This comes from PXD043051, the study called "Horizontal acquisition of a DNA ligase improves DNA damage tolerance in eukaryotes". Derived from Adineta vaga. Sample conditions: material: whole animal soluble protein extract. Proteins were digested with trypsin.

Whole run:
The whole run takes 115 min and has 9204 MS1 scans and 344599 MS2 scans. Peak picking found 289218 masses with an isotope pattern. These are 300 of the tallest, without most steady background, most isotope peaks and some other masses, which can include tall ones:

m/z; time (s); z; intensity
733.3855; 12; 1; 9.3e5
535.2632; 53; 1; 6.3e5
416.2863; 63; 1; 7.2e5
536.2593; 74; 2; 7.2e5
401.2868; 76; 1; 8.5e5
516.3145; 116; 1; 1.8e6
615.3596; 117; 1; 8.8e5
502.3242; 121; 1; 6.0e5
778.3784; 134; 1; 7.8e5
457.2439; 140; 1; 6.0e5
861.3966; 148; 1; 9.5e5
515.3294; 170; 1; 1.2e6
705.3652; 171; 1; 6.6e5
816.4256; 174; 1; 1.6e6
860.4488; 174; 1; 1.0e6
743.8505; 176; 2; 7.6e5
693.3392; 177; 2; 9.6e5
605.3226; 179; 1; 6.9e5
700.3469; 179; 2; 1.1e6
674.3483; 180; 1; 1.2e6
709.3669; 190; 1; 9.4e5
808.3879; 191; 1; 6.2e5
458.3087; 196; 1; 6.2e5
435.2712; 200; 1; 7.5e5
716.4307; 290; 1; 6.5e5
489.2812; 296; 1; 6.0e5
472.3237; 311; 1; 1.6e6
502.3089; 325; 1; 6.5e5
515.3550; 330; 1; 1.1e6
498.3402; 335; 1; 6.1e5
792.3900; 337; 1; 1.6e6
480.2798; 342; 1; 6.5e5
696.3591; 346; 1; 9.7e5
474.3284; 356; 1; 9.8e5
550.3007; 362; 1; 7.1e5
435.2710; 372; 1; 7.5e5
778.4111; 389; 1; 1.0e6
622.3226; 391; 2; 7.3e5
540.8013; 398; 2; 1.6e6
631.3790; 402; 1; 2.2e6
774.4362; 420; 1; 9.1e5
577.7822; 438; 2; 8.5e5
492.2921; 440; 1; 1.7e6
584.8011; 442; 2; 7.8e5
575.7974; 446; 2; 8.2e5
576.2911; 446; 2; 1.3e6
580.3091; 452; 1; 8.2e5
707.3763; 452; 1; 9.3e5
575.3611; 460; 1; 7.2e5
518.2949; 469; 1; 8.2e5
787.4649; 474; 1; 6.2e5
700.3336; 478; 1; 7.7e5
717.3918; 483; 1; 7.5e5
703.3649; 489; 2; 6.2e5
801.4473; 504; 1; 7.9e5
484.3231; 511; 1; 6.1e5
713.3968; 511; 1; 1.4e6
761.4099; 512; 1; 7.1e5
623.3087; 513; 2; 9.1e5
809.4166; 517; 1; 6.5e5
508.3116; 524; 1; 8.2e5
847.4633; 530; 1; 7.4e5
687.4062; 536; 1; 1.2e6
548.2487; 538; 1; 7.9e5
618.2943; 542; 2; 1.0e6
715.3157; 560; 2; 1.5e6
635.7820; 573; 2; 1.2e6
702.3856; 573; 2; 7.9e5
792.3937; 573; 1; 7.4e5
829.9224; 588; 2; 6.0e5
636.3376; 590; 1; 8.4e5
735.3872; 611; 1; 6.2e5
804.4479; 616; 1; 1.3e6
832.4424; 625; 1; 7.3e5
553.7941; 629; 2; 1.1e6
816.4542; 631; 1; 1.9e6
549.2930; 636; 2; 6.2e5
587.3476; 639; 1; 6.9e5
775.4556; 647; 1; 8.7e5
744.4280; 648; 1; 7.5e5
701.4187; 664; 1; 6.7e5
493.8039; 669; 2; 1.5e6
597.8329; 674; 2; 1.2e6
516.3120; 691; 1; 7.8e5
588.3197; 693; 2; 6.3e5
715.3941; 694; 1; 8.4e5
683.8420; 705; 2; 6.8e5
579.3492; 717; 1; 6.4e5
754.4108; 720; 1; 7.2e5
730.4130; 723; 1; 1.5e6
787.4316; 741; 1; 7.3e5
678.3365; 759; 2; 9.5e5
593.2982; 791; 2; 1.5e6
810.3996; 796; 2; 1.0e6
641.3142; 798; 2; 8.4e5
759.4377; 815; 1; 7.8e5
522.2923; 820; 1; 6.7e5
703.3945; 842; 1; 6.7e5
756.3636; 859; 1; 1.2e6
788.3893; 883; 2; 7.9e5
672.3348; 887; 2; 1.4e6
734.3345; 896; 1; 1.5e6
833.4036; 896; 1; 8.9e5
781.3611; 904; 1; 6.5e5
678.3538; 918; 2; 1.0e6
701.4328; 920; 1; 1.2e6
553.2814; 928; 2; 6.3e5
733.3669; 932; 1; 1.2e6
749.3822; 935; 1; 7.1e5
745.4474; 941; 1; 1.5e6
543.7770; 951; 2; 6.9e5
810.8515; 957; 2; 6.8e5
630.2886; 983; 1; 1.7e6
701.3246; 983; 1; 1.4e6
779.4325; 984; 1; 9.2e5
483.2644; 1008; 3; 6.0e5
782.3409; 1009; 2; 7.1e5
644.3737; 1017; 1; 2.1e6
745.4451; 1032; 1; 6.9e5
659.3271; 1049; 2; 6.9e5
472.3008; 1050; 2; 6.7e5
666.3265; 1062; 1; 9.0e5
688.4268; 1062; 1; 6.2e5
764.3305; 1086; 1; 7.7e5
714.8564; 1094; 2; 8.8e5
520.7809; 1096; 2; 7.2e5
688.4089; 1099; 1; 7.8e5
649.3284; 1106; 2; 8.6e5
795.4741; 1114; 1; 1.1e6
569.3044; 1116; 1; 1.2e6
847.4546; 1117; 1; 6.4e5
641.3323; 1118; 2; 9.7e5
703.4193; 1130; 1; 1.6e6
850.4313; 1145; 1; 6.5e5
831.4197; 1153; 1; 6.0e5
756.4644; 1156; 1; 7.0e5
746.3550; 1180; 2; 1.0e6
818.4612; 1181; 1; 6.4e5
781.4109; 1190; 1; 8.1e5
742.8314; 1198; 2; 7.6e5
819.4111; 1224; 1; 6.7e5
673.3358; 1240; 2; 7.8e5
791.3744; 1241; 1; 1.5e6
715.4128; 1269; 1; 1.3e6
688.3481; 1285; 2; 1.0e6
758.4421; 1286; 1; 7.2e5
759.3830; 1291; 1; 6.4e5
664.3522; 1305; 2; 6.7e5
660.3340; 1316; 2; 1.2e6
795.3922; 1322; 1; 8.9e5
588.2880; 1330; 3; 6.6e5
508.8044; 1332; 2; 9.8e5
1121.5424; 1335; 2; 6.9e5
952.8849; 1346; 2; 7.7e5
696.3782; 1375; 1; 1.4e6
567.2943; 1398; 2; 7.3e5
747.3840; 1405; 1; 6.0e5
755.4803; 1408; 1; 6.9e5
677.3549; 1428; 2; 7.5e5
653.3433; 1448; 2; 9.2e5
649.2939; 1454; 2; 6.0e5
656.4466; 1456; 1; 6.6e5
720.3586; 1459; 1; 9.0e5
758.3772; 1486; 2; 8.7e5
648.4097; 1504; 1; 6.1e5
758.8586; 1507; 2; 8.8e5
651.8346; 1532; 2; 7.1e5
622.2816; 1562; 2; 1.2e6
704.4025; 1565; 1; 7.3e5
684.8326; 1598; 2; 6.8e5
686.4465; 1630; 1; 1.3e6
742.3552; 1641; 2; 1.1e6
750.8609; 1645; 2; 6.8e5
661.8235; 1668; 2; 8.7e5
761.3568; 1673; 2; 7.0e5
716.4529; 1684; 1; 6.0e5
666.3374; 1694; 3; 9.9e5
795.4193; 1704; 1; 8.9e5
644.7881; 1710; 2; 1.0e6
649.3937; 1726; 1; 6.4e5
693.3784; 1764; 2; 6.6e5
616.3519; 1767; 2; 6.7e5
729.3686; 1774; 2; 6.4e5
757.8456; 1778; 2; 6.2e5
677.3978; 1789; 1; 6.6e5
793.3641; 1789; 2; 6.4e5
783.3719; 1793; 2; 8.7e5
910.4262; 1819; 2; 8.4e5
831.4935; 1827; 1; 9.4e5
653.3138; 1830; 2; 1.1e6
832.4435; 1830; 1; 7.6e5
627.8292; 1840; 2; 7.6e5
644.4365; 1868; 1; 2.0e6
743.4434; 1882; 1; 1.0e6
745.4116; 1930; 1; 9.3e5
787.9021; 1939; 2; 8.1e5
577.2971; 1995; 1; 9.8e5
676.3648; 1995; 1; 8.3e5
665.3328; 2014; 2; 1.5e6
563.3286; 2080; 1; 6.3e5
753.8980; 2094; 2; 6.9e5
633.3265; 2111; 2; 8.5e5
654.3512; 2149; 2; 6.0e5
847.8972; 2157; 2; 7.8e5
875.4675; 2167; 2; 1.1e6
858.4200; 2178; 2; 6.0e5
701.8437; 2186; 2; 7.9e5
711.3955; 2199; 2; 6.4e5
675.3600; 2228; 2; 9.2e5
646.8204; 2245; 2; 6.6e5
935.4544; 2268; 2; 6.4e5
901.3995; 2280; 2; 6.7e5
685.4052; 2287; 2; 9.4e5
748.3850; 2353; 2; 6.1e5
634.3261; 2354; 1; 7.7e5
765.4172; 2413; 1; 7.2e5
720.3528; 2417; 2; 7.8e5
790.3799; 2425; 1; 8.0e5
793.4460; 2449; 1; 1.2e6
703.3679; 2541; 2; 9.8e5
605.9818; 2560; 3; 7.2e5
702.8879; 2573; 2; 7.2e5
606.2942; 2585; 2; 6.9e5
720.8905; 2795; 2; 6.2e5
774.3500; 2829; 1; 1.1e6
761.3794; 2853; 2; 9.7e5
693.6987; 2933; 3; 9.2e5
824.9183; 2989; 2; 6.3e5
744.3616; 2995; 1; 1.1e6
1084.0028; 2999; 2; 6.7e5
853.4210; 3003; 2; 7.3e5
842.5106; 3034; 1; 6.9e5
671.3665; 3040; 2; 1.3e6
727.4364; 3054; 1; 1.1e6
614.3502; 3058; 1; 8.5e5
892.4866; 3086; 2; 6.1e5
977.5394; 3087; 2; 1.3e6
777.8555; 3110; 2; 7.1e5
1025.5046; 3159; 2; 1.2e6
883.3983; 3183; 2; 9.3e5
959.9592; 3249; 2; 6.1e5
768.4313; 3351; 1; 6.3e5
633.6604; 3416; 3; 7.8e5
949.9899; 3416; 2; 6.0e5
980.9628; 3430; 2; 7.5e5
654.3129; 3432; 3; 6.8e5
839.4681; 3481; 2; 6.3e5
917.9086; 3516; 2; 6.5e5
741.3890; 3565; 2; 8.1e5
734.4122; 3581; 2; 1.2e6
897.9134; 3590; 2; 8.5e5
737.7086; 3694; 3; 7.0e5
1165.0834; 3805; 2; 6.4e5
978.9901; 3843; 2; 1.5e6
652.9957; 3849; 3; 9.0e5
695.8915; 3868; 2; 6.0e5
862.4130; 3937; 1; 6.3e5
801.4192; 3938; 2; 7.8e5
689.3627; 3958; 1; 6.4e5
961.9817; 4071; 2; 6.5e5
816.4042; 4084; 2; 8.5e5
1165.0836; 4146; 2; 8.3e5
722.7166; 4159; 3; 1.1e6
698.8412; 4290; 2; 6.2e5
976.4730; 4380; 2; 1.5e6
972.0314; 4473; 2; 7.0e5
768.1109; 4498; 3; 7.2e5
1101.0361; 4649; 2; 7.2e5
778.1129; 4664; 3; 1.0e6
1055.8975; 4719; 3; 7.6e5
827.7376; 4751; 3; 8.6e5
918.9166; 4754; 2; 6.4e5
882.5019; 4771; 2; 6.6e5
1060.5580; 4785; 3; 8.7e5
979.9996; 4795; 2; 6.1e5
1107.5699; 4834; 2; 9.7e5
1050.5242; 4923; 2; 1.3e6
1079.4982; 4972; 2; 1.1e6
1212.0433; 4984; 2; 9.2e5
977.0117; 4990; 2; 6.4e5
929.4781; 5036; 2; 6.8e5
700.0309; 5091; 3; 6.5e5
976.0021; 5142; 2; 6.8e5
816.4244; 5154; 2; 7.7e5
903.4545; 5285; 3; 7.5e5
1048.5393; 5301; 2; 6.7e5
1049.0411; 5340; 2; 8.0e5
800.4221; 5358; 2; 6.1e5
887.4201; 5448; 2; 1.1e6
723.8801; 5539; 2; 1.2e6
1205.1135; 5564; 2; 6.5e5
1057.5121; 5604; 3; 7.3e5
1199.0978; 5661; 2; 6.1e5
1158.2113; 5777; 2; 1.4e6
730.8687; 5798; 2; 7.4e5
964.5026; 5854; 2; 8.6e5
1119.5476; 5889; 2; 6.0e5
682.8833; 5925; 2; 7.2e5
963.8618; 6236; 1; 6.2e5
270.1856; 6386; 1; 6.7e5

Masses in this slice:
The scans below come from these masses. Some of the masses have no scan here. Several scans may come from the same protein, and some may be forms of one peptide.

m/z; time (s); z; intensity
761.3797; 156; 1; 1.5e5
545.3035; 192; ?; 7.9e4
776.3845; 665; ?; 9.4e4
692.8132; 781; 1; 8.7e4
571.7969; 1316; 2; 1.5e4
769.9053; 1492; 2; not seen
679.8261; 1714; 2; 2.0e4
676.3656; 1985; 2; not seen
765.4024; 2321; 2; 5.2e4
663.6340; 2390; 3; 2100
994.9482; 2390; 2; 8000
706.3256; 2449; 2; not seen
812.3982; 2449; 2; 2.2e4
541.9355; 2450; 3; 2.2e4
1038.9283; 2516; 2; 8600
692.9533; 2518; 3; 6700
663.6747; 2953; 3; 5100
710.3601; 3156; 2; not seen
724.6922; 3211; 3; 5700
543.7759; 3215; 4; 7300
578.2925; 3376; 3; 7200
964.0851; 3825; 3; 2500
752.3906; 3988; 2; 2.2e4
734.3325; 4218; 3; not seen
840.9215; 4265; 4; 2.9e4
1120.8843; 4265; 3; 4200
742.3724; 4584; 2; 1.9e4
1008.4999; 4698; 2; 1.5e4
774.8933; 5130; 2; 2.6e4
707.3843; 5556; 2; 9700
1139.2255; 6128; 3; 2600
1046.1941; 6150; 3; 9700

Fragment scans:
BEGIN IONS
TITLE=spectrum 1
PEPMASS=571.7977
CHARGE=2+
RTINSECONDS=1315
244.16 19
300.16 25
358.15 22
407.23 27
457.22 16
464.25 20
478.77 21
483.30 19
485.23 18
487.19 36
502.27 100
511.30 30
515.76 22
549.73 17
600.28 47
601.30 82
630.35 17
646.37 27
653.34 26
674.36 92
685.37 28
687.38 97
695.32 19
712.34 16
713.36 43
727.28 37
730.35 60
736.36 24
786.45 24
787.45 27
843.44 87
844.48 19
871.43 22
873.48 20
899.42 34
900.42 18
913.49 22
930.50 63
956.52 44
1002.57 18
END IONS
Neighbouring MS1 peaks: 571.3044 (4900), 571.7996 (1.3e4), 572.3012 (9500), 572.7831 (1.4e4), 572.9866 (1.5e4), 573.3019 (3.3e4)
Peak annotations:
| m/z | ion |
|---|---|
| 244.16 | y2 |
| 407.23 | y3 |
| 464.25 | y4 |
| 601.30 | y5 |
| 730.35 | y6 |
| 843.44 | y7 |
| 956.52 | y8 |
| 478.77 | y8^2 |
| 300.16 | b3 |
| 736.36 | b7 |
| 899.42 | b8 |
| 712.34 | y6-18 |
| 871.43 | a8 |
| 358.15 | int. HGY |
| 487.19 | int. EHGY |
Interpretation: GELIEHGYPK
Conf.: 65%
Not ruled out: GELLEHGYPK [30%]
I/L variants: identical fragment masses.

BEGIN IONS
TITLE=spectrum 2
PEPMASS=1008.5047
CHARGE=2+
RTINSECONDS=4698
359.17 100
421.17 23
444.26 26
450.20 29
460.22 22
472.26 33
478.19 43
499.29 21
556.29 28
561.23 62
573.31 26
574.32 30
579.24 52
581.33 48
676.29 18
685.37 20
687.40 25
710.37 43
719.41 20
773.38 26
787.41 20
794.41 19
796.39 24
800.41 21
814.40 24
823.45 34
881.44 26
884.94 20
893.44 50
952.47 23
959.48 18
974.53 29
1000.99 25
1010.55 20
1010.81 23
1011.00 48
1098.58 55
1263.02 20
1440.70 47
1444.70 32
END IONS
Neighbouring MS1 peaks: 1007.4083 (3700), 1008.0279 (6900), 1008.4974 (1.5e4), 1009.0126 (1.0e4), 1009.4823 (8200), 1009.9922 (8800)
Peak annotations:
| m/z | ion |
|---|---|
| 581.33 | y5 |
| 710.37 | y6 |
| 823.45 | y7 |
| 1098.58 | y9 |
| 893.44 | y15^2 |
| 359.17 | b3 |
| 472.26 | b4 |
| 573.31 | b5 |
| 884.94 | y15-17^2 |
Interpretation: VMQITGC[Carbamidomethyl]QFQLESSIFK
Conf.: 99%

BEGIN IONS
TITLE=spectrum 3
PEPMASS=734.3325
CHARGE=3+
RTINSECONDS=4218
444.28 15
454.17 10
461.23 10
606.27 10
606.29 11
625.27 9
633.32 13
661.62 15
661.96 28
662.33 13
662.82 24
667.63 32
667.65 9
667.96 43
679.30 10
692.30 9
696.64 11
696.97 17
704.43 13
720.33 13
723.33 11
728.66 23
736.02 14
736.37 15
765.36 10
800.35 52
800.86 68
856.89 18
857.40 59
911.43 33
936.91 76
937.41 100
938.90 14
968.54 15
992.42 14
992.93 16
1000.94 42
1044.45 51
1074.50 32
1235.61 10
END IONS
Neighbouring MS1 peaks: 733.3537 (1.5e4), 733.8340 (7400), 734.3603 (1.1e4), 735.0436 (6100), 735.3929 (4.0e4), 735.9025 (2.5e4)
Peak annotations: nothing assigned
Interpretation: unidentified

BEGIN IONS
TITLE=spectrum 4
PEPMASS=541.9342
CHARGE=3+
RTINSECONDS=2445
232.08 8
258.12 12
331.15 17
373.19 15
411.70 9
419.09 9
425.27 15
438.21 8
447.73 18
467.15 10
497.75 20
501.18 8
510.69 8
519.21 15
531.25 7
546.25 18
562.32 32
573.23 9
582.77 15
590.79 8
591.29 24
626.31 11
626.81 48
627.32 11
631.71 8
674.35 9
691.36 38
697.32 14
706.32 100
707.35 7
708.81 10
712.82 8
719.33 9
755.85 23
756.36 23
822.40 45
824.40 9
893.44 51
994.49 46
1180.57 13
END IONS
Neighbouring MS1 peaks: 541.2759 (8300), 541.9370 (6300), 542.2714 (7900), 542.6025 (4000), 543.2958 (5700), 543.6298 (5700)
Peak annotations:
| m/z | ion |
|---|---|
| 425.27 | y3 |
| 562.32 | y4 |
| 691.36 | y5 |
| 822.40 | y6 |
| 411.70 | y6^2 |
| 893.44 | y7 |
| 994.49 | y8 |
| 497.75 | y8^2 |
| 1180.57 | y9 |
| 590.79 | y9^2 |
| 626.31 | y10^2 |
| 706.32 | y11^2 |
| 755.85 | y12^2 |
| 373.19 | b3 |
| 697.32 | y11-18^2 |
| 258.12 | int. AW |
| 331.15 | int. VC[Carbamidomethyl]A |
| 519.21 | int. C[Carbamidomethyl]AWT |
| 756.36 | y12^2 M+1 |
Interpretation: IVC[Carbamidomethyl]AWTAMEHIHR
Conf.: 99%

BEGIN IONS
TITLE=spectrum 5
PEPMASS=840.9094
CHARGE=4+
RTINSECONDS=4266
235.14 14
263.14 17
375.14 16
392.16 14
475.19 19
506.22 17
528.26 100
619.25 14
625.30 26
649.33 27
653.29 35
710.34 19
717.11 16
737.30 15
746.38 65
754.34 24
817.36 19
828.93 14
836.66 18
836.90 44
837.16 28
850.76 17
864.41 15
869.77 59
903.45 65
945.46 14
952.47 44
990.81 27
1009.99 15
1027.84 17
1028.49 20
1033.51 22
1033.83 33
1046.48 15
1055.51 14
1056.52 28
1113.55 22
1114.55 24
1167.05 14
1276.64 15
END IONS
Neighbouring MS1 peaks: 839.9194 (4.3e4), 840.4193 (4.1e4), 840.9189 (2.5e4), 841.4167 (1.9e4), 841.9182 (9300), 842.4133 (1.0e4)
Peak annotations:
| m/z | ion |
|---|---|
| 649.33 | y6 |
| 746.38 | y7 |
| 1055.51 | y10 |
| 528.26 | y10^2 |
| 1113.55 | y20^2 |
| 850.76 | y23^3 |
| 869.77 | y24^3 |
| 903.45 | y25^3 |
| 952.47 | y26^3 |
| 1033.51 | y28^3 |
| 263.14 | b2 |
| 506.22 | b4 |
| 653.29 | b5 |
| 754.34 | b6 |
| 235.14 | a2 |
| 625.30 | a5 |
| 836.66 | prec-17^4 |
| 836.90 | prec-17^4 M+1 |
| 837.16 | prec-17^4 M+2 |
Interpretation: YVENFTGPNIMAMHTMLINKPPDPGTQSSR[Methyl]
Conf.: 35%

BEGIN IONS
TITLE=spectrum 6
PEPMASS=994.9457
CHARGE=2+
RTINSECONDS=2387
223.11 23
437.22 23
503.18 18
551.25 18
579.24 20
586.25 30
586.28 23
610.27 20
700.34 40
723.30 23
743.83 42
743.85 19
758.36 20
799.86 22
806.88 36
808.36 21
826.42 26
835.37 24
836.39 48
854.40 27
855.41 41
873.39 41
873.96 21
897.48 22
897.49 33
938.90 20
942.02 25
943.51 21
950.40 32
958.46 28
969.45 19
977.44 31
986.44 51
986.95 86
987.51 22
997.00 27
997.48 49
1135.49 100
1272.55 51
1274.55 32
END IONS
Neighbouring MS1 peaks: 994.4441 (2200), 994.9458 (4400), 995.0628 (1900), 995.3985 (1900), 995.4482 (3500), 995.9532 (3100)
Peak annotations:
| m/z | ion |
|---|---|
| 835.37 | y7 |
| 950.40 | y8 |
| 1135.49 | y10 |
| 1272.55 | y11 |
| 743.83 | y13^2 |
| 808.36 | y14^2 |
| 854.40 | b7 |
| 799.86 | y14-17^2 |
| 586.25 | b5-18 |
| 836.39 | b7-18 |
| 986.44 | prec-17^2 |
| 986.95 | prec-17^2 M+1 |
Interpretation: LMEETLHNADISEEDSR
Conf.: 90%

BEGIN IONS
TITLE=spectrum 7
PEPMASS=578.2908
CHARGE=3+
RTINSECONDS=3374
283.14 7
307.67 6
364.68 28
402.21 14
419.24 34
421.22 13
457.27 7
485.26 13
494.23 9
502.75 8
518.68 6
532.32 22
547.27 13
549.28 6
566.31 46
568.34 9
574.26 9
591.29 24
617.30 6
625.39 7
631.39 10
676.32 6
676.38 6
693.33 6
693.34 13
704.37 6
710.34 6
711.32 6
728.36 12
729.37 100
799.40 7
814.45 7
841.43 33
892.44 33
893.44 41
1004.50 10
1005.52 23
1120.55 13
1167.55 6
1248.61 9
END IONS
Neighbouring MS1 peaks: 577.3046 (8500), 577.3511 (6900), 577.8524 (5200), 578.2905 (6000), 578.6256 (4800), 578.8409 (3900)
Peak annotations:
| m/z | ion |
|---|---|
| 419.24 | y3 |
| 566.31 | y4 |
| 729.37 | y5 |
| 892.44 | y6 |
| 1005.52 | y7 |
| 1120.55 | y8 |
| 1248.61 | y9 |
| 693.33 | y10^2 |
| 485.26 | b4 |
| 728.36 | b6 |
| 364.68 | b6^2 |
| 841.43 | b7 |
| 421.22 | b7^2 |
| 1004.50 | b8 |
| 502.75 | b8^2 |
| 1167.55 | b9 |
| 402.21 | y3-17 |
| 549.28 | y4-17 |
| 710.34 | b6-18 |
| 711.32 | b6-17 |
| 457.27 | a4 |
| 591.29 | int. PLHQD |
| 704.37 | int. PLHQDL |
Interpretation: HPLHQDLYYFPFR
Conf.: 99%

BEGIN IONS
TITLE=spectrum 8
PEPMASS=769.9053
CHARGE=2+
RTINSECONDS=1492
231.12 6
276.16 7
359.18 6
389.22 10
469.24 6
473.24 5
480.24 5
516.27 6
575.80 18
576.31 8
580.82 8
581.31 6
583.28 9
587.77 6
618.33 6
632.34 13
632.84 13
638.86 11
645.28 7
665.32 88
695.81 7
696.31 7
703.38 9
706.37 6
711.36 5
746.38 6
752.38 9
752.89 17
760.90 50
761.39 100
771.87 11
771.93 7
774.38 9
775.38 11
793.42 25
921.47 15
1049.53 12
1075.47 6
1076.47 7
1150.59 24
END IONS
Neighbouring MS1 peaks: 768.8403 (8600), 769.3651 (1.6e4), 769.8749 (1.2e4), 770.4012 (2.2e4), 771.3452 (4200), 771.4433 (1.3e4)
Peak annotations:
| m/z | ion |
|---|---|
| 276.16 | y2 |
| 665.32 | y5 |
| 793.42 | y6 |
| 921.47 | y7 |
| 1049.53 | y8 |
| 1150.59 | y9 |
| 575.80 | y9^2 |
| 632.34 | y10^2 |
| 389.22 | b3 |
| 618.33 | b5 |
| 746.38 | b6 |
| 516.27 | y8-18^2 |
| 473.24 | b4-17 |
| 760.90 | prec-18^2 |
| 761.39 | prec-17^2 |
| 632.84 | y10^2 M+1 |
Interpretation: QFITQQKPYETR
Conf.: 99%

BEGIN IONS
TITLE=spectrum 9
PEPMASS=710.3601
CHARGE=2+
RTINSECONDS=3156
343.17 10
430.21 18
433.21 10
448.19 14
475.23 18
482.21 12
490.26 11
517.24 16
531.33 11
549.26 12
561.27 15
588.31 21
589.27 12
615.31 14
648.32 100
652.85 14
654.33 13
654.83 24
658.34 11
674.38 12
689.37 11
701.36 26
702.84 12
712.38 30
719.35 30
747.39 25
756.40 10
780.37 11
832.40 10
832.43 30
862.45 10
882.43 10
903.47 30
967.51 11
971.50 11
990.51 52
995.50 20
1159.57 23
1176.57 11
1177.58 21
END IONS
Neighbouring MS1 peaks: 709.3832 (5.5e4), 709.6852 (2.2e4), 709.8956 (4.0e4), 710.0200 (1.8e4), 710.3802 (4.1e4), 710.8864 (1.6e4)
Peak annotations:
| m/z | ion |
|---|---|
| 475.23 | y4 |
| 588.31 | y5 |
| 719.35 | y6 |
| 832.43 | y7 |
| 903.47 | y8 |
| 990.51 | y9 |
| 1176.57 | y10 |
| 652.85 | y11^2 |
| 430.21 | b3 |
| 517.24 | b4 |
| 701.36 | b6 |
| 832.40 | b7 |
| 343.17 | y3-18 |
| 1159.57 | y10-17 |
Interpretation: DKWSALMLNADR
Conf.: 99%

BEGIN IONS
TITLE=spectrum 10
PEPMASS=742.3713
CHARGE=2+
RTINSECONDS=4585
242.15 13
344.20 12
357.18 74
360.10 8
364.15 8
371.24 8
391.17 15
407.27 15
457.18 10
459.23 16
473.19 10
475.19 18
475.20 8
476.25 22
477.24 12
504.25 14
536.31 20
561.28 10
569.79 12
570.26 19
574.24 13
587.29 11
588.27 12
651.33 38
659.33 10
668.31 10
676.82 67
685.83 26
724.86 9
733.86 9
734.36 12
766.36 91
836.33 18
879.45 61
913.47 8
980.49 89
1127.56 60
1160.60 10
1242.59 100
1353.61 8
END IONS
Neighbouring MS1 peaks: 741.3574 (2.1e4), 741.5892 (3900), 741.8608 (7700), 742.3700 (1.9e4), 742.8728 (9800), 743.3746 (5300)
Peak annotations:
| m/z | ion |
|---|---|
| 407.27 | y3 |
| 536.31 | y4 |
| 651.33 | y5 |
| 766.36 | y6 |
| 879.45 | y7 |
| 980.49 | y8 |
| 1127.56 | y9 |
| 1242.59 | y10 |
| 685.83 | y11^2 |
| 242.15 | b2 |
| 357.18 | b3 |
| 504.25 | b4 |
| 676.82 | y11-18^2 |
| 587.29 | b5-18 |
| 588.27 | b5-17 |
| 476.25 | a4 |
| 733.86 | prec-17^2 |
| 360.10 | int. DDE |
| 364.15 | int. DFT |
| 473.19 | int. LDDE |
| 477.24 | int. DFTL |
| 734.36 | prec-17^2 M+1 |
Interpretation: IQDFTLDDELFK
Conf.: 99%

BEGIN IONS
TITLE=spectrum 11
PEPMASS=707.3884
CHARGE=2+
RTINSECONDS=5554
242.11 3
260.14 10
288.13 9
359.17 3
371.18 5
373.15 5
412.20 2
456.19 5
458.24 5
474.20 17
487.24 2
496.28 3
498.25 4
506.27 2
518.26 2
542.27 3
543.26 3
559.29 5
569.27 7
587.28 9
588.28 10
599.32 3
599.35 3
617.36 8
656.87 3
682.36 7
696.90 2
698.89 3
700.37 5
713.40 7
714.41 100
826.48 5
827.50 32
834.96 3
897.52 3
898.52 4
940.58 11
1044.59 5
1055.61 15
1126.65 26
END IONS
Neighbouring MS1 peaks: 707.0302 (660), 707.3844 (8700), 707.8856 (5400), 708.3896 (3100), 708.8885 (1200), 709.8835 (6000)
Peak annotations:
| m/z | ion |
|---|---|
| 617.36 | y5 |
| 714.41 | y6 |
| 827.50 | y7 |
| 940.58 | y8 |
| 1055.61 | y9 |
| 1126.65 | y10 |
| 656.87 | y11^2 |
| 288.13 | b2 |
| 359.17 | b3 |
| 474.20 | b4 |
| 587.28 | b5 |
| 700.37 | b6 |
| 599.35 | y5-18 |
| 456.19 | b4-18 |
| 569.27 | b5-18 |
| 682.36 | b6-18 |
| 260.14 | a2 |
| 559.29 | a5 |
| 698.89 | prec-17^2 |
Interpretation: TWADLLPS[Formyl]ILEK
Conf.: 85%

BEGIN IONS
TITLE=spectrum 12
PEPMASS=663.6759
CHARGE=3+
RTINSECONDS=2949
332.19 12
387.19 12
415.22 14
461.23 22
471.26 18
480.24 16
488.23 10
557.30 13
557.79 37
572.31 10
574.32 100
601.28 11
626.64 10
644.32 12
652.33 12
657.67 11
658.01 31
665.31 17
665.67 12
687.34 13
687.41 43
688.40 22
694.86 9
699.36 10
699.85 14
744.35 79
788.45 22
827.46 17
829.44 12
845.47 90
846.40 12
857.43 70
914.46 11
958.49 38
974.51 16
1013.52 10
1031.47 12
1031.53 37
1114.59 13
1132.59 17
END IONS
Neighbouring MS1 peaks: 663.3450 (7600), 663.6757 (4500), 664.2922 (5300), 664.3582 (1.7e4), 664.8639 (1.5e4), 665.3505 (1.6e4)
Peak annotations: nothing assigned
Interpretation: none found

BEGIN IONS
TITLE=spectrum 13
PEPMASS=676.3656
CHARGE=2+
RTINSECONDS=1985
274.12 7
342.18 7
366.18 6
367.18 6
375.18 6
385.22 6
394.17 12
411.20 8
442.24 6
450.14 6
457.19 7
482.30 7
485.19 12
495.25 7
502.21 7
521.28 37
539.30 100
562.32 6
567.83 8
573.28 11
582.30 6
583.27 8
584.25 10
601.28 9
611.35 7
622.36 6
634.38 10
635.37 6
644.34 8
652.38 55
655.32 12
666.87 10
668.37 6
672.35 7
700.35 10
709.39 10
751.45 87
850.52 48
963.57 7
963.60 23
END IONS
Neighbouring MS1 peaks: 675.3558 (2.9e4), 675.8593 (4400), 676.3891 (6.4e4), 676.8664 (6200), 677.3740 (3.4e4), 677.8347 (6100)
Peak annotations:
| m/z | ion |
|---|---|
| 385.22 | y3 |
| 442.24 | y4 |
| 539.30 | y5 |
| 652.38 | y6 |
| 751.45 | y7 |
| 850.52 | y8 |
| 963.60 | y9 |
| 482.30 | y9^2 |
| 562.32 | y10^2 |
| 502.21 | b5 |
| 601.28 | b6 |
| 700.35 | b7 |
| 521.28 | y5-18 |
| 485.19 | b5-17 |
| 583.27 | b6-18 |
| 584.25 | b6-17 |
| 573.28 | a6 |
| 672.35 | a7 |
| 274.12 | int. C[Carbamidomethyl]L |
Interpretation: GNGC[Carbamidomethyl]LVVLPGTHK
Conf.: 99%

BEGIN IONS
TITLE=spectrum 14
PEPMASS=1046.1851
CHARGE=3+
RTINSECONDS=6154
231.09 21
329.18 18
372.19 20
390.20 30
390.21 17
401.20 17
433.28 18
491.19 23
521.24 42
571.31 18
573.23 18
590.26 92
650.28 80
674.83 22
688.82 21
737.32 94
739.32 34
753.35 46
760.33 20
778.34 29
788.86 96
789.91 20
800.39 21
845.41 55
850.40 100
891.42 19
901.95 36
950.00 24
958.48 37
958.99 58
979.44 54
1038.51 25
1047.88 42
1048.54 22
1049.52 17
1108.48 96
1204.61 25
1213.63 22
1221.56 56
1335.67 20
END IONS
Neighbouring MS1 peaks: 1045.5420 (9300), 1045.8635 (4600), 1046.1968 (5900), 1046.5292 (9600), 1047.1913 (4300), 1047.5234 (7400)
Peak annotations:
| m/z | ion |
|---|---|
| 390.20 | y3 |
| 521.24 | y4 |
| 650.28 | y5 |
| 737.32 | y6 |
| 850.40 | y7 |
| 979.44 | y8 |
| 1108.48 | y9 |
| 1221.56 | y10 |
| 491.19 | b4 |
| 590.26 | b5 |
| 778.34 | b7 |
| 891.42 | b8 |
| 372.19 | y3-18 |
| 573.23 | b5-17 |
| 760.33 | b7-18 |
Interpretation: FNDNVSTLEQLDEALILLEELSEMENK
Conf.: 90%

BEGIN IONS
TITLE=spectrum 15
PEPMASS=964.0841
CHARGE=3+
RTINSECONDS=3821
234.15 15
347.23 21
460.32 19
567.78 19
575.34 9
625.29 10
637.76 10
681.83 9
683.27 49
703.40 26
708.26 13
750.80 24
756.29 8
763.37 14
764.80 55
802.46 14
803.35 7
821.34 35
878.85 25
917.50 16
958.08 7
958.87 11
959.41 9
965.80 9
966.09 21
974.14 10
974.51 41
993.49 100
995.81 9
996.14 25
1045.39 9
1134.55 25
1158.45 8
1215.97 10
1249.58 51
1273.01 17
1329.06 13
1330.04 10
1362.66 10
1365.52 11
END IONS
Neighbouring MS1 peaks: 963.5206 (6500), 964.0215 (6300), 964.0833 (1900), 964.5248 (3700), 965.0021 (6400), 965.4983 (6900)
Peak annotations: nothing assigned
Interpretation: no confident match

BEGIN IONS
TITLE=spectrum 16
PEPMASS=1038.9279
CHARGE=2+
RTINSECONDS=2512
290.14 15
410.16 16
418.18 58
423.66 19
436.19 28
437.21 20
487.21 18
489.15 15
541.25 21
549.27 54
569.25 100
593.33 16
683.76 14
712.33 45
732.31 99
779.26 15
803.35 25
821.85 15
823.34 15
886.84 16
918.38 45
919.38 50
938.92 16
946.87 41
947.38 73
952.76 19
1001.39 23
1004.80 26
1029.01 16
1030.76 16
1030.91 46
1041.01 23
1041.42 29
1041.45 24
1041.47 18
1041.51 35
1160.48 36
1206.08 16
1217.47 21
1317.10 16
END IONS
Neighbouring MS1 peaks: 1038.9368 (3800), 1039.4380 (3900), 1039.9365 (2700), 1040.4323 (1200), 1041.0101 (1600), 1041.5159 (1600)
Peak annotations:
| m/z | ion |
|---|---|
| 436.19 | y3 |
| 549.27 | y4 |
| 712.33 | y5 |
| 1001.39 | y7 |
| 823.34 | y13^2 |
| 946.87 | y15^2 |
| 569.25 | b5 |
| 732.31 | b6 |
| 803.35 | b7 |
| 918.38 | b8 |
| 418.18 | y3-18 |
| 919.38 | b8 M+1 |
| 947.38 | y15^2 M+1 |
Interpretation: AISC[Carbamidomethyl]HYADSAC[Carbamidomethyl]EYIEC[Carbamidomethyl]K
Conf.: 99%

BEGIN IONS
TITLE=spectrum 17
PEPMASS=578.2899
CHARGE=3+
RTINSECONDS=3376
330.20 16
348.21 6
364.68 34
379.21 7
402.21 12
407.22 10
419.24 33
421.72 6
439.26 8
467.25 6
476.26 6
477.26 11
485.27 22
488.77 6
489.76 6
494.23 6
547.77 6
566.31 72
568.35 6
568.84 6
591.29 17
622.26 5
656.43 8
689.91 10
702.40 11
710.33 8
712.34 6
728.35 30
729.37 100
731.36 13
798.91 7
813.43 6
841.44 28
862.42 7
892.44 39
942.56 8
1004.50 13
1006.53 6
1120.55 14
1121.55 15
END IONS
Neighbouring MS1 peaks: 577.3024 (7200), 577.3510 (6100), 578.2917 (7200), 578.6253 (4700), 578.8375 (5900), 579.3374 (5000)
The same precursor as scan 7 and at about the same time. Recurring here: scan 7's b6^2, b7, b8, y3, y4, y5, y6 and y8.
Peak annotations:
| m/z | ion |
|---|---|
| 419.24 | y3 |
| 566.31 | y4 |
| 729.37 | y5 |
| 892.44 | y6 |
| 1120.55 | y8 |
| 348.21 | b3 |
| 485.27 | b4 |
| 728.35 | b6 |
| 364.68 | b6^2 |
| 841.44 | b7 |
| 1004.50 | b8 |
| 402.21 | y3-17 |
| 712.34 | y5-17 |
| 330.20 | b3-18 |
| 467.25 | b4-18 |
| 710.33 | b6-18 |
| 379.21 | int. LHQ |
| 476.26 | int. PLHQ |
| 591.29 | int. PLHQD |
| 1121.55 | y8 M+1 |
Interpretation: HPLHQDLYYFPFR
Conf.: 99%

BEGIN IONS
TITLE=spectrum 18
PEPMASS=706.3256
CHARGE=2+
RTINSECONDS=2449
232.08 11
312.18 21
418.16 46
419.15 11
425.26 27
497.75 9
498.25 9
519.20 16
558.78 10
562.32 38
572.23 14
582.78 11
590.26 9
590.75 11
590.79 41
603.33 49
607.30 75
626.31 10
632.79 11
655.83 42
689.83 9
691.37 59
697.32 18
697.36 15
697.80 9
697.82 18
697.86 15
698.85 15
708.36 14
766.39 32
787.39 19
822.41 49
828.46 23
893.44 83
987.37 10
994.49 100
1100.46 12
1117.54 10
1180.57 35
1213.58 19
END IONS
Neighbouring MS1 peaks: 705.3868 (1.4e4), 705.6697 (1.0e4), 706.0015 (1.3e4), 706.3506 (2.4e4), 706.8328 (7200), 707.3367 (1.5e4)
Against scan 4, the neutral mass is about 212.14 Da lighter. The peaks in common include scan 4's y5, y6, y7, y8, y8^2, y9, y9^2 and y10^2.
Peak annotations:
| m/z | ion |
|---|---|
| 312.18 | y2 |
| 425.26 | y3 |
| 562.32 | y4 |
| 691.37 | y5 |
| 822.41 | y6 |
| 893.44 | y7 |
| 994.49 | y8 |
| 497.75 | y8^2 |
| 1180.57 | y9 |
| 590.79 | y9^2 |
| 626.31 | y10^2 |
| 232.08 | b2 |
| 418.16 | b3 |
| 519.20 | b4 |
| 987.37 | b8 |
| 1100.46 | b9 |
| 572.23 | b5-18 |
| 697.32 | prec-18^2 |
| 697.80 | prec-17^2 |
| 498.25 | y8^2 M+1 |
| 697.82 | prec-18^2 M+1 |
Interpretation: C[Carbamidomethyl]AWTAMEHIHR
Conf.: 99%

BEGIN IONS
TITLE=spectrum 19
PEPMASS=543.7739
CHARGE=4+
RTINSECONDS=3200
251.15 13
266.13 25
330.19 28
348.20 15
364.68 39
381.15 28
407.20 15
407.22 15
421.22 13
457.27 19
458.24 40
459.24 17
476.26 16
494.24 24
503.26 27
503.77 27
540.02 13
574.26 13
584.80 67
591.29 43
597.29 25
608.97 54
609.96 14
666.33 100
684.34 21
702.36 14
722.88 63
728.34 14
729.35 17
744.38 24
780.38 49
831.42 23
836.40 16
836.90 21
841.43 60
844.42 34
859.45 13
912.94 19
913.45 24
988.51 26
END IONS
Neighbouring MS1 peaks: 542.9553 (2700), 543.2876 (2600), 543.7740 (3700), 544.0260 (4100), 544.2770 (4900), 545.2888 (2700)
Relative to scan 7, the neutral mass is about 439.22 Da heavier. Recurring here: that scan's b6, b6^2, b7 and b7^2. Shifted by that mass, divided by the ion's charge: scan 7's y10^2 to 912.94 (y14^2 here).
Peak annotations:
| m/z | ion |
|---|---|
| 458.24 | y4 |
| 503.26 | y8^2 |
| 584.80 | y9^2 |
| 666.33 | y10^2 |
| 722.88 | y11^2 |
| 780.38 | y12^2 |
| 844.42 | y13^2 |
| 912.94 | y14^2 |
| 608.97 | y14^3 |
| 348.20 | b3 |
| 728.34 | b6 |
| 364.68 | b6^2 |
| 841.43 | b7 |
| 421.22 | b7^2 |
| 744.38 | y6-17 |
| 988.51 | y8-17 |
| 330.19 | b3-18 |
| 494.24 | b8-17^2 |
| 251.15 | int. LH |
| 266.13 | int. HQ |
| 381.15 | int. HQD |
| 476.26 | int. PLHQ |
| 591.29 | int. PLHQD |
| 684.34 | int. PFRPAD |
Interpretation: HPLHQDLYYFPFRPADR
Conf.: 99%

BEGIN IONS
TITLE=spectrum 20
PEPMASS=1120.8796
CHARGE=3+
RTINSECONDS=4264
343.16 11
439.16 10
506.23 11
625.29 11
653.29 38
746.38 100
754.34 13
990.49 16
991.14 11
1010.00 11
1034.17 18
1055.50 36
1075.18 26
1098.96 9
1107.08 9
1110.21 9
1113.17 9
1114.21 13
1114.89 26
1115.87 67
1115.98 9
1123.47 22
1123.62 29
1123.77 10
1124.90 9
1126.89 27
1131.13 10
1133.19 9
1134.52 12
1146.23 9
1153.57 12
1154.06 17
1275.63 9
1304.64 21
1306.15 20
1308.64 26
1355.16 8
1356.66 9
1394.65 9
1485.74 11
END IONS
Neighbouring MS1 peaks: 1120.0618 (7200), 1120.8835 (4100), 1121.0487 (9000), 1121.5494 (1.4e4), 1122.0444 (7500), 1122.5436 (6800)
Peak annotations:
| m/z | ion |
|---|---|
| 746.38 | y7 |
| 1055.50 | y10 |
| 1275.63 | y23^2 |
| 990.49 | y27^3 |
| 506.23 | b4 |
| 653.29 | b5 |
| 754.34 | b6 |
| 1153.57 | b20^2 |
| 1356.66 | b24^2 |
| 1114.89 | prec-18^3 |
Interpretation: YVENFTGPNIMAMHTMLINKPPDPGTQSSR[Methyl]
Conf.: 35%

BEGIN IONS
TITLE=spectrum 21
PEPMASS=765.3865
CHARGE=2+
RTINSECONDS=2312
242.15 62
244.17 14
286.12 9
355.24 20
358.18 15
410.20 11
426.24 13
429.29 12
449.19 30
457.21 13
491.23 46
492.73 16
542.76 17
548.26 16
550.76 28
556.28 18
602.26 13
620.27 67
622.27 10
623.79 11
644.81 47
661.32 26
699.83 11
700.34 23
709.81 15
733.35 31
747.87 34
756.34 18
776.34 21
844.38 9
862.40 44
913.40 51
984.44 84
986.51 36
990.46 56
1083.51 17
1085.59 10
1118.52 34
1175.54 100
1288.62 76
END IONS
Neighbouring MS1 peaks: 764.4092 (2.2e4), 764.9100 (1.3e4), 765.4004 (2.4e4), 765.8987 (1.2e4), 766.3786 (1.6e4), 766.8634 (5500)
Peak annotations:
| m/z | ion |
|---|---|
| 244.17 | y2 |
| 491.23 | y4 |
| 620.27 | y5 |
| 733.35 | y6 |
| 862.40 | y7 |
| 990.46 | y8 |
| 1118.52 | y9 |
| 1175.54 | y10 |
| 1288.62 | y11 |
| 644.81 | y11^2 |
| 242.15 | b2 |
| 355.24 | b3 |
| 602.26 | y5-18 |
| 358.18 | y6-18^2 |
| 844.38 | y7-18 |
| 550.76 | y9-18^2 |
| 699.83 | y12-18^2 |
| 700.34 | y12-17^2 |
Interpretation: LQLGQQEIEC[Carbamidomethyl]SPK
Conf.: 65%
Not ruled out: LQIGQQEIEC[Carbamidomethyl]SPK [30%]
I/L variants: identical fragment masses.

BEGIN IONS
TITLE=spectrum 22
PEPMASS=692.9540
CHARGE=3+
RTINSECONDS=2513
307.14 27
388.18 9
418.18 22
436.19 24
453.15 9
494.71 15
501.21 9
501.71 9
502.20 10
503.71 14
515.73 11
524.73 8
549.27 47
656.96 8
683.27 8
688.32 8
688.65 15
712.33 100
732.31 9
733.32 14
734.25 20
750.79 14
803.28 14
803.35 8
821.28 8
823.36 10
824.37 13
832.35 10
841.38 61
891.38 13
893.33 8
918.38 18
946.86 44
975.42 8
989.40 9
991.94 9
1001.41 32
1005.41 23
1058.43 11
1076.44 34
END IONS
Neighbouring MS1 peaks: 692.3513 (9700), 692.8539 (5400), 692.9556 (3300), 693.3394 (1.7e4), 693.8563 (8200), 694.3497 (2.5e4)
The same neutral mass as scan 16, in a different charge state and at about the same time. The peaks in common include scan 16's b6, b7, b8, y3, y4, y5, y7 and y15^2.
Peak annotations:
| m/z | ion |
|---|---|
| 307.14 | y2 |
| 436.19 | y3 |
| 549.27 | y4 |
| 712.33 | y5 |
| 841.38 | y6 |
| 1001.41 | y7 |
| 501.21 | y7^2 |
| 946.86 | y15^2 |
| 732.31 | b6 |
| 803.35 | b7 |
| 918.38 | b8 |
| 1005.41 | b9 |
| 1076.44 | b10 |
| 683.27 | b12^2 |
| 418.18 | y3-18 |
| 823.36 | y6-18 |
| 1058.43 | b10-18 |
| 453.15 | int. C[Carbamidomethyl]EY |
| 501.71 | y7^2 M+1 |
Interpretation: AISC[Carbamidomethyl]HYADSAC[Carbamidomethyl]EYIEC[Carbamidomethyl]K
Conf.: 99%

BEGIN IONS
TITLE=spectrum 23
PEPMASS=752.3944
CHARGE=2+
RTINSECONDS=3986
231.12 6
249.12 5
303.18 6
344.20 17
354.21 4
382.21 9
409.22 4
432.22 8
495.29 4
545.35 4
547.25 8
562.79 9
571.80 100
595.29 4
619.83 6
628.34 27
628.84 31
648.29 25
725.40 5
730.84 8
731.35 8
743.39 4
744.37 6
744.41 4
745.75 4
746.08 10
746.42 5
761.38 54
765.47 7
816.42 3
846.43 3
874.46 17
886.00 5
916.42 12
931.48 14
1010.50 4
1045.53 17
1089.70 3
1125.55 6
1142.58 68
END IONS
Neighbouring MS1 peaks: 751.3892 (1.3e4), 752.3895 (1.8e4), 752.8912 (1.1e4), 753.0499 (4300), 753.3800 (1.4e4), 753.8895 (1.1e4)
Peak annotations:
| m/z | ion |
|---|---|
| 303.18 | y2 |
| 432.22 | y3 |
| 874.46 | y7 |
| 931.48 | y8 |
| 1045.53 | y9 |
| 1142.58 | y10 |
| 571.80 | y10^2 |
| 628.34 | y11^2 |
| 249.12 | b2 |
| 744.37 | b7 |
| 1125.55 | y10-17 |
| 562.79 | y10-18^2 |
| 619.83 | y11-17^2 |
| 231.12 | b2-18 |
| 344.20 | b3-18 |
| 743.39 | prec-18^2 |
| 628.84 | y11^2 M+1 |
Interpretation: FTLPNGNLSKEQR
Conf.: 90%

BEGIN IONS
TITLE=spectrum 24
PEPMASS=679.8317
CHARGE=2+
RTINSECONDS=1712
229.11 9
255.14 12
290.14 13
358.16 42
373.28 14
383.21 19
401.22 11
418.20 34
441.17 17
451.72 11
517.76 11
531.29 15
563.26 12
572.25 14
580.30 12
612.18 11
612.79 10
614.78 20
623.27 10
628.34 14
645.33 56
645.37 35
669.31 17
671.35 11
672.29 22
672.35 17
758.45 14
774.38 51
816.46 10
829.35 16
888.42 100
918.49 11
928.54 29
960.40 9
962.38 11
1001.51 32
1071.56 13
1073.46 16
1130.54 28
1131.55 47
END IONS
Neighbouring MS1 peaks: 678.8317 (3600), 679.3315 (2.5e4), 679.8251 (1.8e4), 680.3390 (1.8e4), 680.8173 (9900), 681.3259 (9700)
Peak annotations:
| m/z | ion |
|---|---|
| 290.14 | y2 |
| 418.20 | y3 |
| 531.29 | y4 |
| 645.33 | y5 |
| 774.38 | y6 |
| 888.42 | y7 |
| 1001.51 | y8 |
| 1130.54 | y9 |
| 229.11 | b2 |
| 358.16 | b3 |
Interpretation: VEELNENIQDR
Conf.: 99%
Likely interfering peptide: WTLMC[Carbamidomethyl]PHQC[Carbamidomethyl]K, charge 2, m/z 680.80; its peaks: b3 401.22, y5 669.31, y6 829.35, y8 1073.46

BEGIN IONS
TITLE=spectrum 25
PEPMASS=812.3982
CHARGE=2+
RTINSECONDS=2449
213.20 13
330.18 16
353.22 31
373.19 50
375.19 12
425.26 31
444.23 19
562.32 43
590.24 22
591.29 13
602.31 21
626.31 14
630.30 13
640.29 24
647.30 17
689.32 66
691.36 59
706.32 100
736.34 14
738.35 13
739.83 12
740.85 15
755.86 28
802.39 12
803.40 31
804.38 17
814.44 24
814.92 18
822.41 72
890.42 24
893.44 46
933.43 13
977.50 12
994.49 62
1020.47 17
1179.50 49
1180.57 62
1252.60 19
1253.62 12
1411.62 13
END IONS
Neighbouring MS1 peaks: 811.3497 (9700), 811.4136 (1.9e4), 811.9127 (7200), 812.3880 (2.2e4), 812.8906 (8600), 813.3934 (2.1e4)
Same neutral mass as scan 4, in a different charge state and at about the same time. Shared peaks include scan 4's y5, y6, y7, y8, y9, y10^2, y11^2 and y12^2.
Peak annotations:
| m/z | ion |
|---|---|
| 425.26 | y3 |
| 562.32 | y4 |
| 691.36 | y5 |
| 822.41 | y6 |
| 893.44 | y7 |
| 994.49 | y8 |
| 1180.57 | y9 |
| 626.31 | y10^2 |
| 1411.62 | y11 |
| 706.32 | y11^2 |
| 755.86 | y12^2 |
| 373.19 | b3 |
| 444.23 | b4 |
| 630.30 | b5 |
| 802.39 | b7 |
| 933.43 | b8 |
| 602.31 | a5 |
| 803.40 | prec-18^2 |
Interpretation: IVC[Carbamidomethyl]AWTAMEHIHR
Conf.: 99%

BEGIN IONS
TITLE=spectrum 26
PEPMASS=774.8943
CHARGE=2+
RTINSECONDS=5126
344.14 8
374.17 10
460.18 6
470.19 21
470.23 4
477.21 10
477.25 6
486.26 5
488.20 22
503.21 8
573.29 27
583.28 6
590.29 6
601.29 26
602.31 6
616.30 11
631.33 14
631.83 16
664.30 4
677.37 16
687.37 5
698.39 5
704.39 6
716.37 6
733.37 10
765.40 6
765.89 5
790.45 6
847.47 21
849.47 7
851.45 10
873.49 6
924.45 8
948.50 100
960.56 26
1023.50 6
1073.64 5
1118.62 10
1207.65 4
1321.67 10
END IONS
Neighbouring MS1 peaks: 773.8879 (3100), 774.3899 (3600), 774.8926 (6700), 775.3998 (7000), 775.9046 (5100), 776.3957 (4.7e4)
Peak annotations: nothing assigned
Interpretation: no peptide assigned

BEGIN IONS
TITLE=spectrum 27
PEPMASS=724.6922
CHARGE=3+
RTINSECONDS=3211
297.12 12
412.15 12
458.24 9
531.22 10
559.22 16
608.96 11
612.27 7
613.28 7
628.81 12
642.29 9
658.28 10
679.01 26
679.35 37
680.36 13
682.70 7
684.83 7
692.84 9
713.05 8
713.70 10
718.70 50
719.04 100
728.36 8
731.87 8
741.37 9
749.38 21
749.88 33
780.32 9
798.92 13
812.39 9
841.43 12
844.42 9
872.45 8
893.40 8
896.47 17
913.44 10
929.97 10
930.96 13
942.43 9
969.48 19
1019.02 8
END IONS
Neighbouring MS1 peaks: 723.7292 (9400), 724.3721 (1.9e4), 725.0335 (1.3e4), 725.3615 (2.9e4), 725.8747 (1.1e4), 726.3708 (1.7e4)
Same neutral mass as scan 19, at another charge and at about the same time. Shared peaks include scan 19's b6, b7, y4 and y13^2.
Peak annotations:
| m/z | ion |
|---|---|
| 458.24 | y4 |
| 844.42 | y13^2 |
| 969.48 | y15^2 |
| 679.01 | y16^3 |
| 728.36 | b6 |
| 841.43 | b7 |
| 718.70 | prec-18^3 |
| 719.04 | prec-17^3 |
| 679.35 | y16^3 M+1 |
Interpretation: HPLHQDLYYFPFRPADR
Conf.: 90%

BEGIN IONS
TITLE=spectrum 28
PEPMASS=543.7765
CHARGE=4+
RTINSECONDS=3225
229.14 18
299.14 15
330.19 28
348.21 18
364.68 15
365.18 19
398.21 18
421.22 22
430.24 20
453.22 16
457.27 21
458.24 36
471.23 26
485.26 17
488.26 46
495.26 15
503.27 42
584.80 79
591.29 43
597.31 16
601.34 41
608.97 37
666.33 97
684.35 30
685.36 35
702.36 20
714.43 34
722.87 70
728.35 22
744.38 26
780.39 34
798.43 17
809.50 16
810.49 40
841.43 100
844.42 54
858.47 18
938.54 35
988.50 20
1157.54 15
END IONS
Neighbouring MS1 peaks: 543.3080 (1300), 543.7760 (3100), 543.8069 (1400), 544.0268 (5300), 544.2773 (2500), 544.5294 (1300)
Same precursor as scan 19 and at about the same time. Recurring here: that scan's y4, y8^2, y9^2, y10^2, y11^2, y12^2, y13^2 and y14^3.
Peak annotations:
| m/z | ion |
|---|---|
| 458.24 | y4 |
| 858.47 | y7 |
| 503.27 | y8^2 |
| 584.80 | y9^2 |
| 666.33 | y10^2 |
| 722.87 | y11^2 |
| 780.39 | y12^2 |
| 844.42 | y13^2 |
| 608.97 | y14^3 |
| 348.21 | b3 |
| 485.26 | b4 |
| 728.35 | b6 |
| 364.68 | b6^2 |
| 841.43 | b7 |
| 421.22 | b7^2 |
| 471.23 | b11^3 |
| 597.31 | y5-17 |
| 744.38 | y6-17 |
| 988.50 | y8-17 |
| 330.19 | b3-18 |
| 457.27 | a4 |
| 591.29 | int. PLHQD |
| 684.35 | int. PFRPAD |
Interpretation: HPLHQDLYYFPFRPADR
Conf.: 99%

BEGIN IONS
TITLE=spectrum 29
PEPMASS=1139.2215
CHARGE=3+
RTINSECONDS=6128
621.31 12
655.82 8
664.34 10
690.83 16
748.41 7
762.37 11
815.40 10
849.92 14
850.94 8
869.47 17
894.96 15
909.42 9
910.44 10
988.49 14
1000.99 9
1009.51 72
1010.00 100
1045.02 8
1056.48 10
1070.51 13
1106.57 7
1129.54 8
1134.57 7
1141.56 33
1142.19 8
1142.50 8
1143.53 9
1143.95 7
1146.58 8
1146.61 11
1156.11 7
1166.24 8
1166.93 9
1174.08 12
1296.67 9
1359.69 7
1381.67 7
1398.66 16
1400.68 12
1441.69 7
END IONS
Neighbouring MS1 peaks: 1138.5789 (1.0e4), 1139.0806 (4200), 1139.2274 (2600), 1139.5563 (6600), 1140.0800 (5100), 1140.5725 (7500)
Peak annotations:
| m/z | ion |
|---|---|
| 762.37 | y6 |
| 909.42 | y7 |
| 1056.48 | y8 |
| 1441.69 | y12 |
| 1009.51 | y17^2 |
| 1045.02 | y18^2 |
| 1070.51 | b9 |
| 1398.66 | b13 |
| 1000.99 | y17-17^2 |
| 1010.00 | y17^2 M+1 |
Interpretation: IPDVWC[Carbamidomethyl]DAIGLSAPPPVWGLTNFFAD[Carbamidomethyl]VNMR
Conf.: 20%
Not ruled out: IPDVWC[Carbamidomethyl]DAIGLSAPPPVWGLTNFFADVNM[Carbamidomethyl]R [15%]
The fragments leave the site open.

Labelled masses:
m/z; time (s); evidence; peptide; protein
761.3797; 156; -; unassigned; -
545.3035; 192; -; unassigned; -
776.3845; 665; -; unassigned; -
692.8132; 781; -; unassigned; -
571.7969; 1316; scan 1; GELIEHGYPK (I or L uncertain); phytanoyl-CoA dioxygenase (A0A814A6X6)
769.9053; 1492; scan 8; QFITQQKPYETR; Dynein heavy chain (A0A813SEA8)
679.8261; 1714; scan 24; VEELNENIQDR; Dynein heavy chain (A0A813SEA8)
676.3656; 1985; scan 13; GNGC[Carbamidomethyl]LVVLPGTHK; phytanoyl-CoA dioxygenase (A0A814A6X6)
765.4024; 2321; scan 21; LQLGQQEIEC[Carbamidomethyl]SPK (I or L uncertain); Dynein heavy chain (A0A813SEA8)
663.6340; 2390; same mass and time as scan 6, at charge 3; LMEETLHNADISEEDSR; Dynein heavy chain (A0A813SEA8)
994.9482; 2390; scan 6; LMEETLHNADISEEDSR; Dynein heavy chain (A0A813SEA8)
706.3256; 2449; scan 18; C[Carbamidomethyl]AWTAMEHIHR; phytanoyl-CoA dioxygenase (A0A814A6X6)
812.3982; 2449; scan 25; IVC[Carbamidomethyl]AWTAMEHIHR; phytanoyl-CoA dioxygenase (A0A814A6X6)
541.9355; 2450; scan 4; IVC[Carbamidomethyl]AWTAMEHIHR; phytanoyl-CoA dioxygenase (A0A814A6X6)
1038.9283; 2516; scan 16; AISC[Carbamidomethyl]HYADSAC[Carbamidomethyl]EYIEC[Carbamidomethyl]K; a variant or close relative of phytanoyl-CoA dioxygenase (A0A814A6X6)
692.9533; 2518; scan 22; AISC[Carbamidomethyl]HYADSAC[Carbamidomethyl]EYIEC[Carbamidomethyl]K; a variant or close relative of phytanoyl-CoA dioxygenase (A0A814A6X6)
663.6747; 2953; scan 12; unassigned; -
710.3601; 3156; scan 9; DKWSALMLNADR; Dynein heavy chain (A0A813SEA8)
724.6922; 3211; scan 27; HPLHQDLYYFPFRPADR; phytanoyl-CoA dioxygenase (A0A814A6X6)
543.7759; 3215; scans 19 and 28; HPLHQDLYYFPFRPADR; phytanoyl-CoA dioxygenase (A0A814A6X6)
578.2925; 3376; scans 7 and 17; HPLHQDLYYFPFR; phytanoyl-CoA dioxygenase (A0A814A6X6)
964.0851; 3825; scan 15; unassigned; -
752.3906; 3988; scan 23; FTLPNGNLSKEQR; a variant or close relative of phytanoyl-CoA dioxygenase (A0A814A6X6)
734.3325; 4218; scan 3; unassigned; -
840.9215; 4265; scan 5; YVENFTGPNIMAMHTMLINKPPDPGTQSSR[Methyl] (only a guess); a variant or close relative of phytanoyl-CoA dioxygenase (A0A814A6X6), if the peptide is right
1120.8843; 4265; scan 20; YVENFTGPNIMAMHTMLINKPPDPGTQSSR[Methyl] (only a guess); a variant or close relative of phytanoyl-CoA dioxygenase (A0A814A6X6), if the peptide is right
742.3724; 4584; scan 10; IQDFTLDDELFK; phytanoyl-CoA dioxygenase (A0A814A6X6)
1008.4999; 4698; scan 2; VMQITGC[Carbamidomethyl]QFQLESSIFK; Dynein heavy chain (A0A813SEA8)
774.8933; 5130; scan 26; unassigned; -
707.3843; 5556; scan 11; TWADLLPS[Formyl]ILEK; Dynein heavy chain (A0A813SEA8)
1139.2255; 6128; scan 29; IPDVWC[Carbamidomethyl]DAIGLSAPPPVWGLTNFFAD[Carbamidomethyl]VNMR (only a guess); a variant or close relative of Dynein heavy chain (A0A813SEA8), if the peptide is right
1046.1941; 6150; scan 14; FNDNVSTLEQLDEALILLEELSEMENK; Dynein heavy chain (A0A813SEA8)

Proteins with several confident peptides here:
- Scans 1, 4, 7, 10, 13, 16, 17, 18, 19, 22, 23, 25, 27 and 28: 9 peptides of phytanoyl-CoA dioxygenase (EDS130_LOCUS10213, A0A814A6X6, Adineta ricciae) or of its close relatives. Scans 5 and 20 may belong here too.
- Scans 2, 6, 8, 9, 11, 14, 21 and 24: 8 peptides of Dynein heavy chain (XAT740_LOCUS2625, A0A813SEA8, Adineta ricciae). These scans cover residues 1310-1336, 1372-1383, 1570-1586, 2541-2552, 2735-2745, 2875-2886, 3807-3823 and 4119-4131 of its 5235 residues. Scan 29 may belong here too.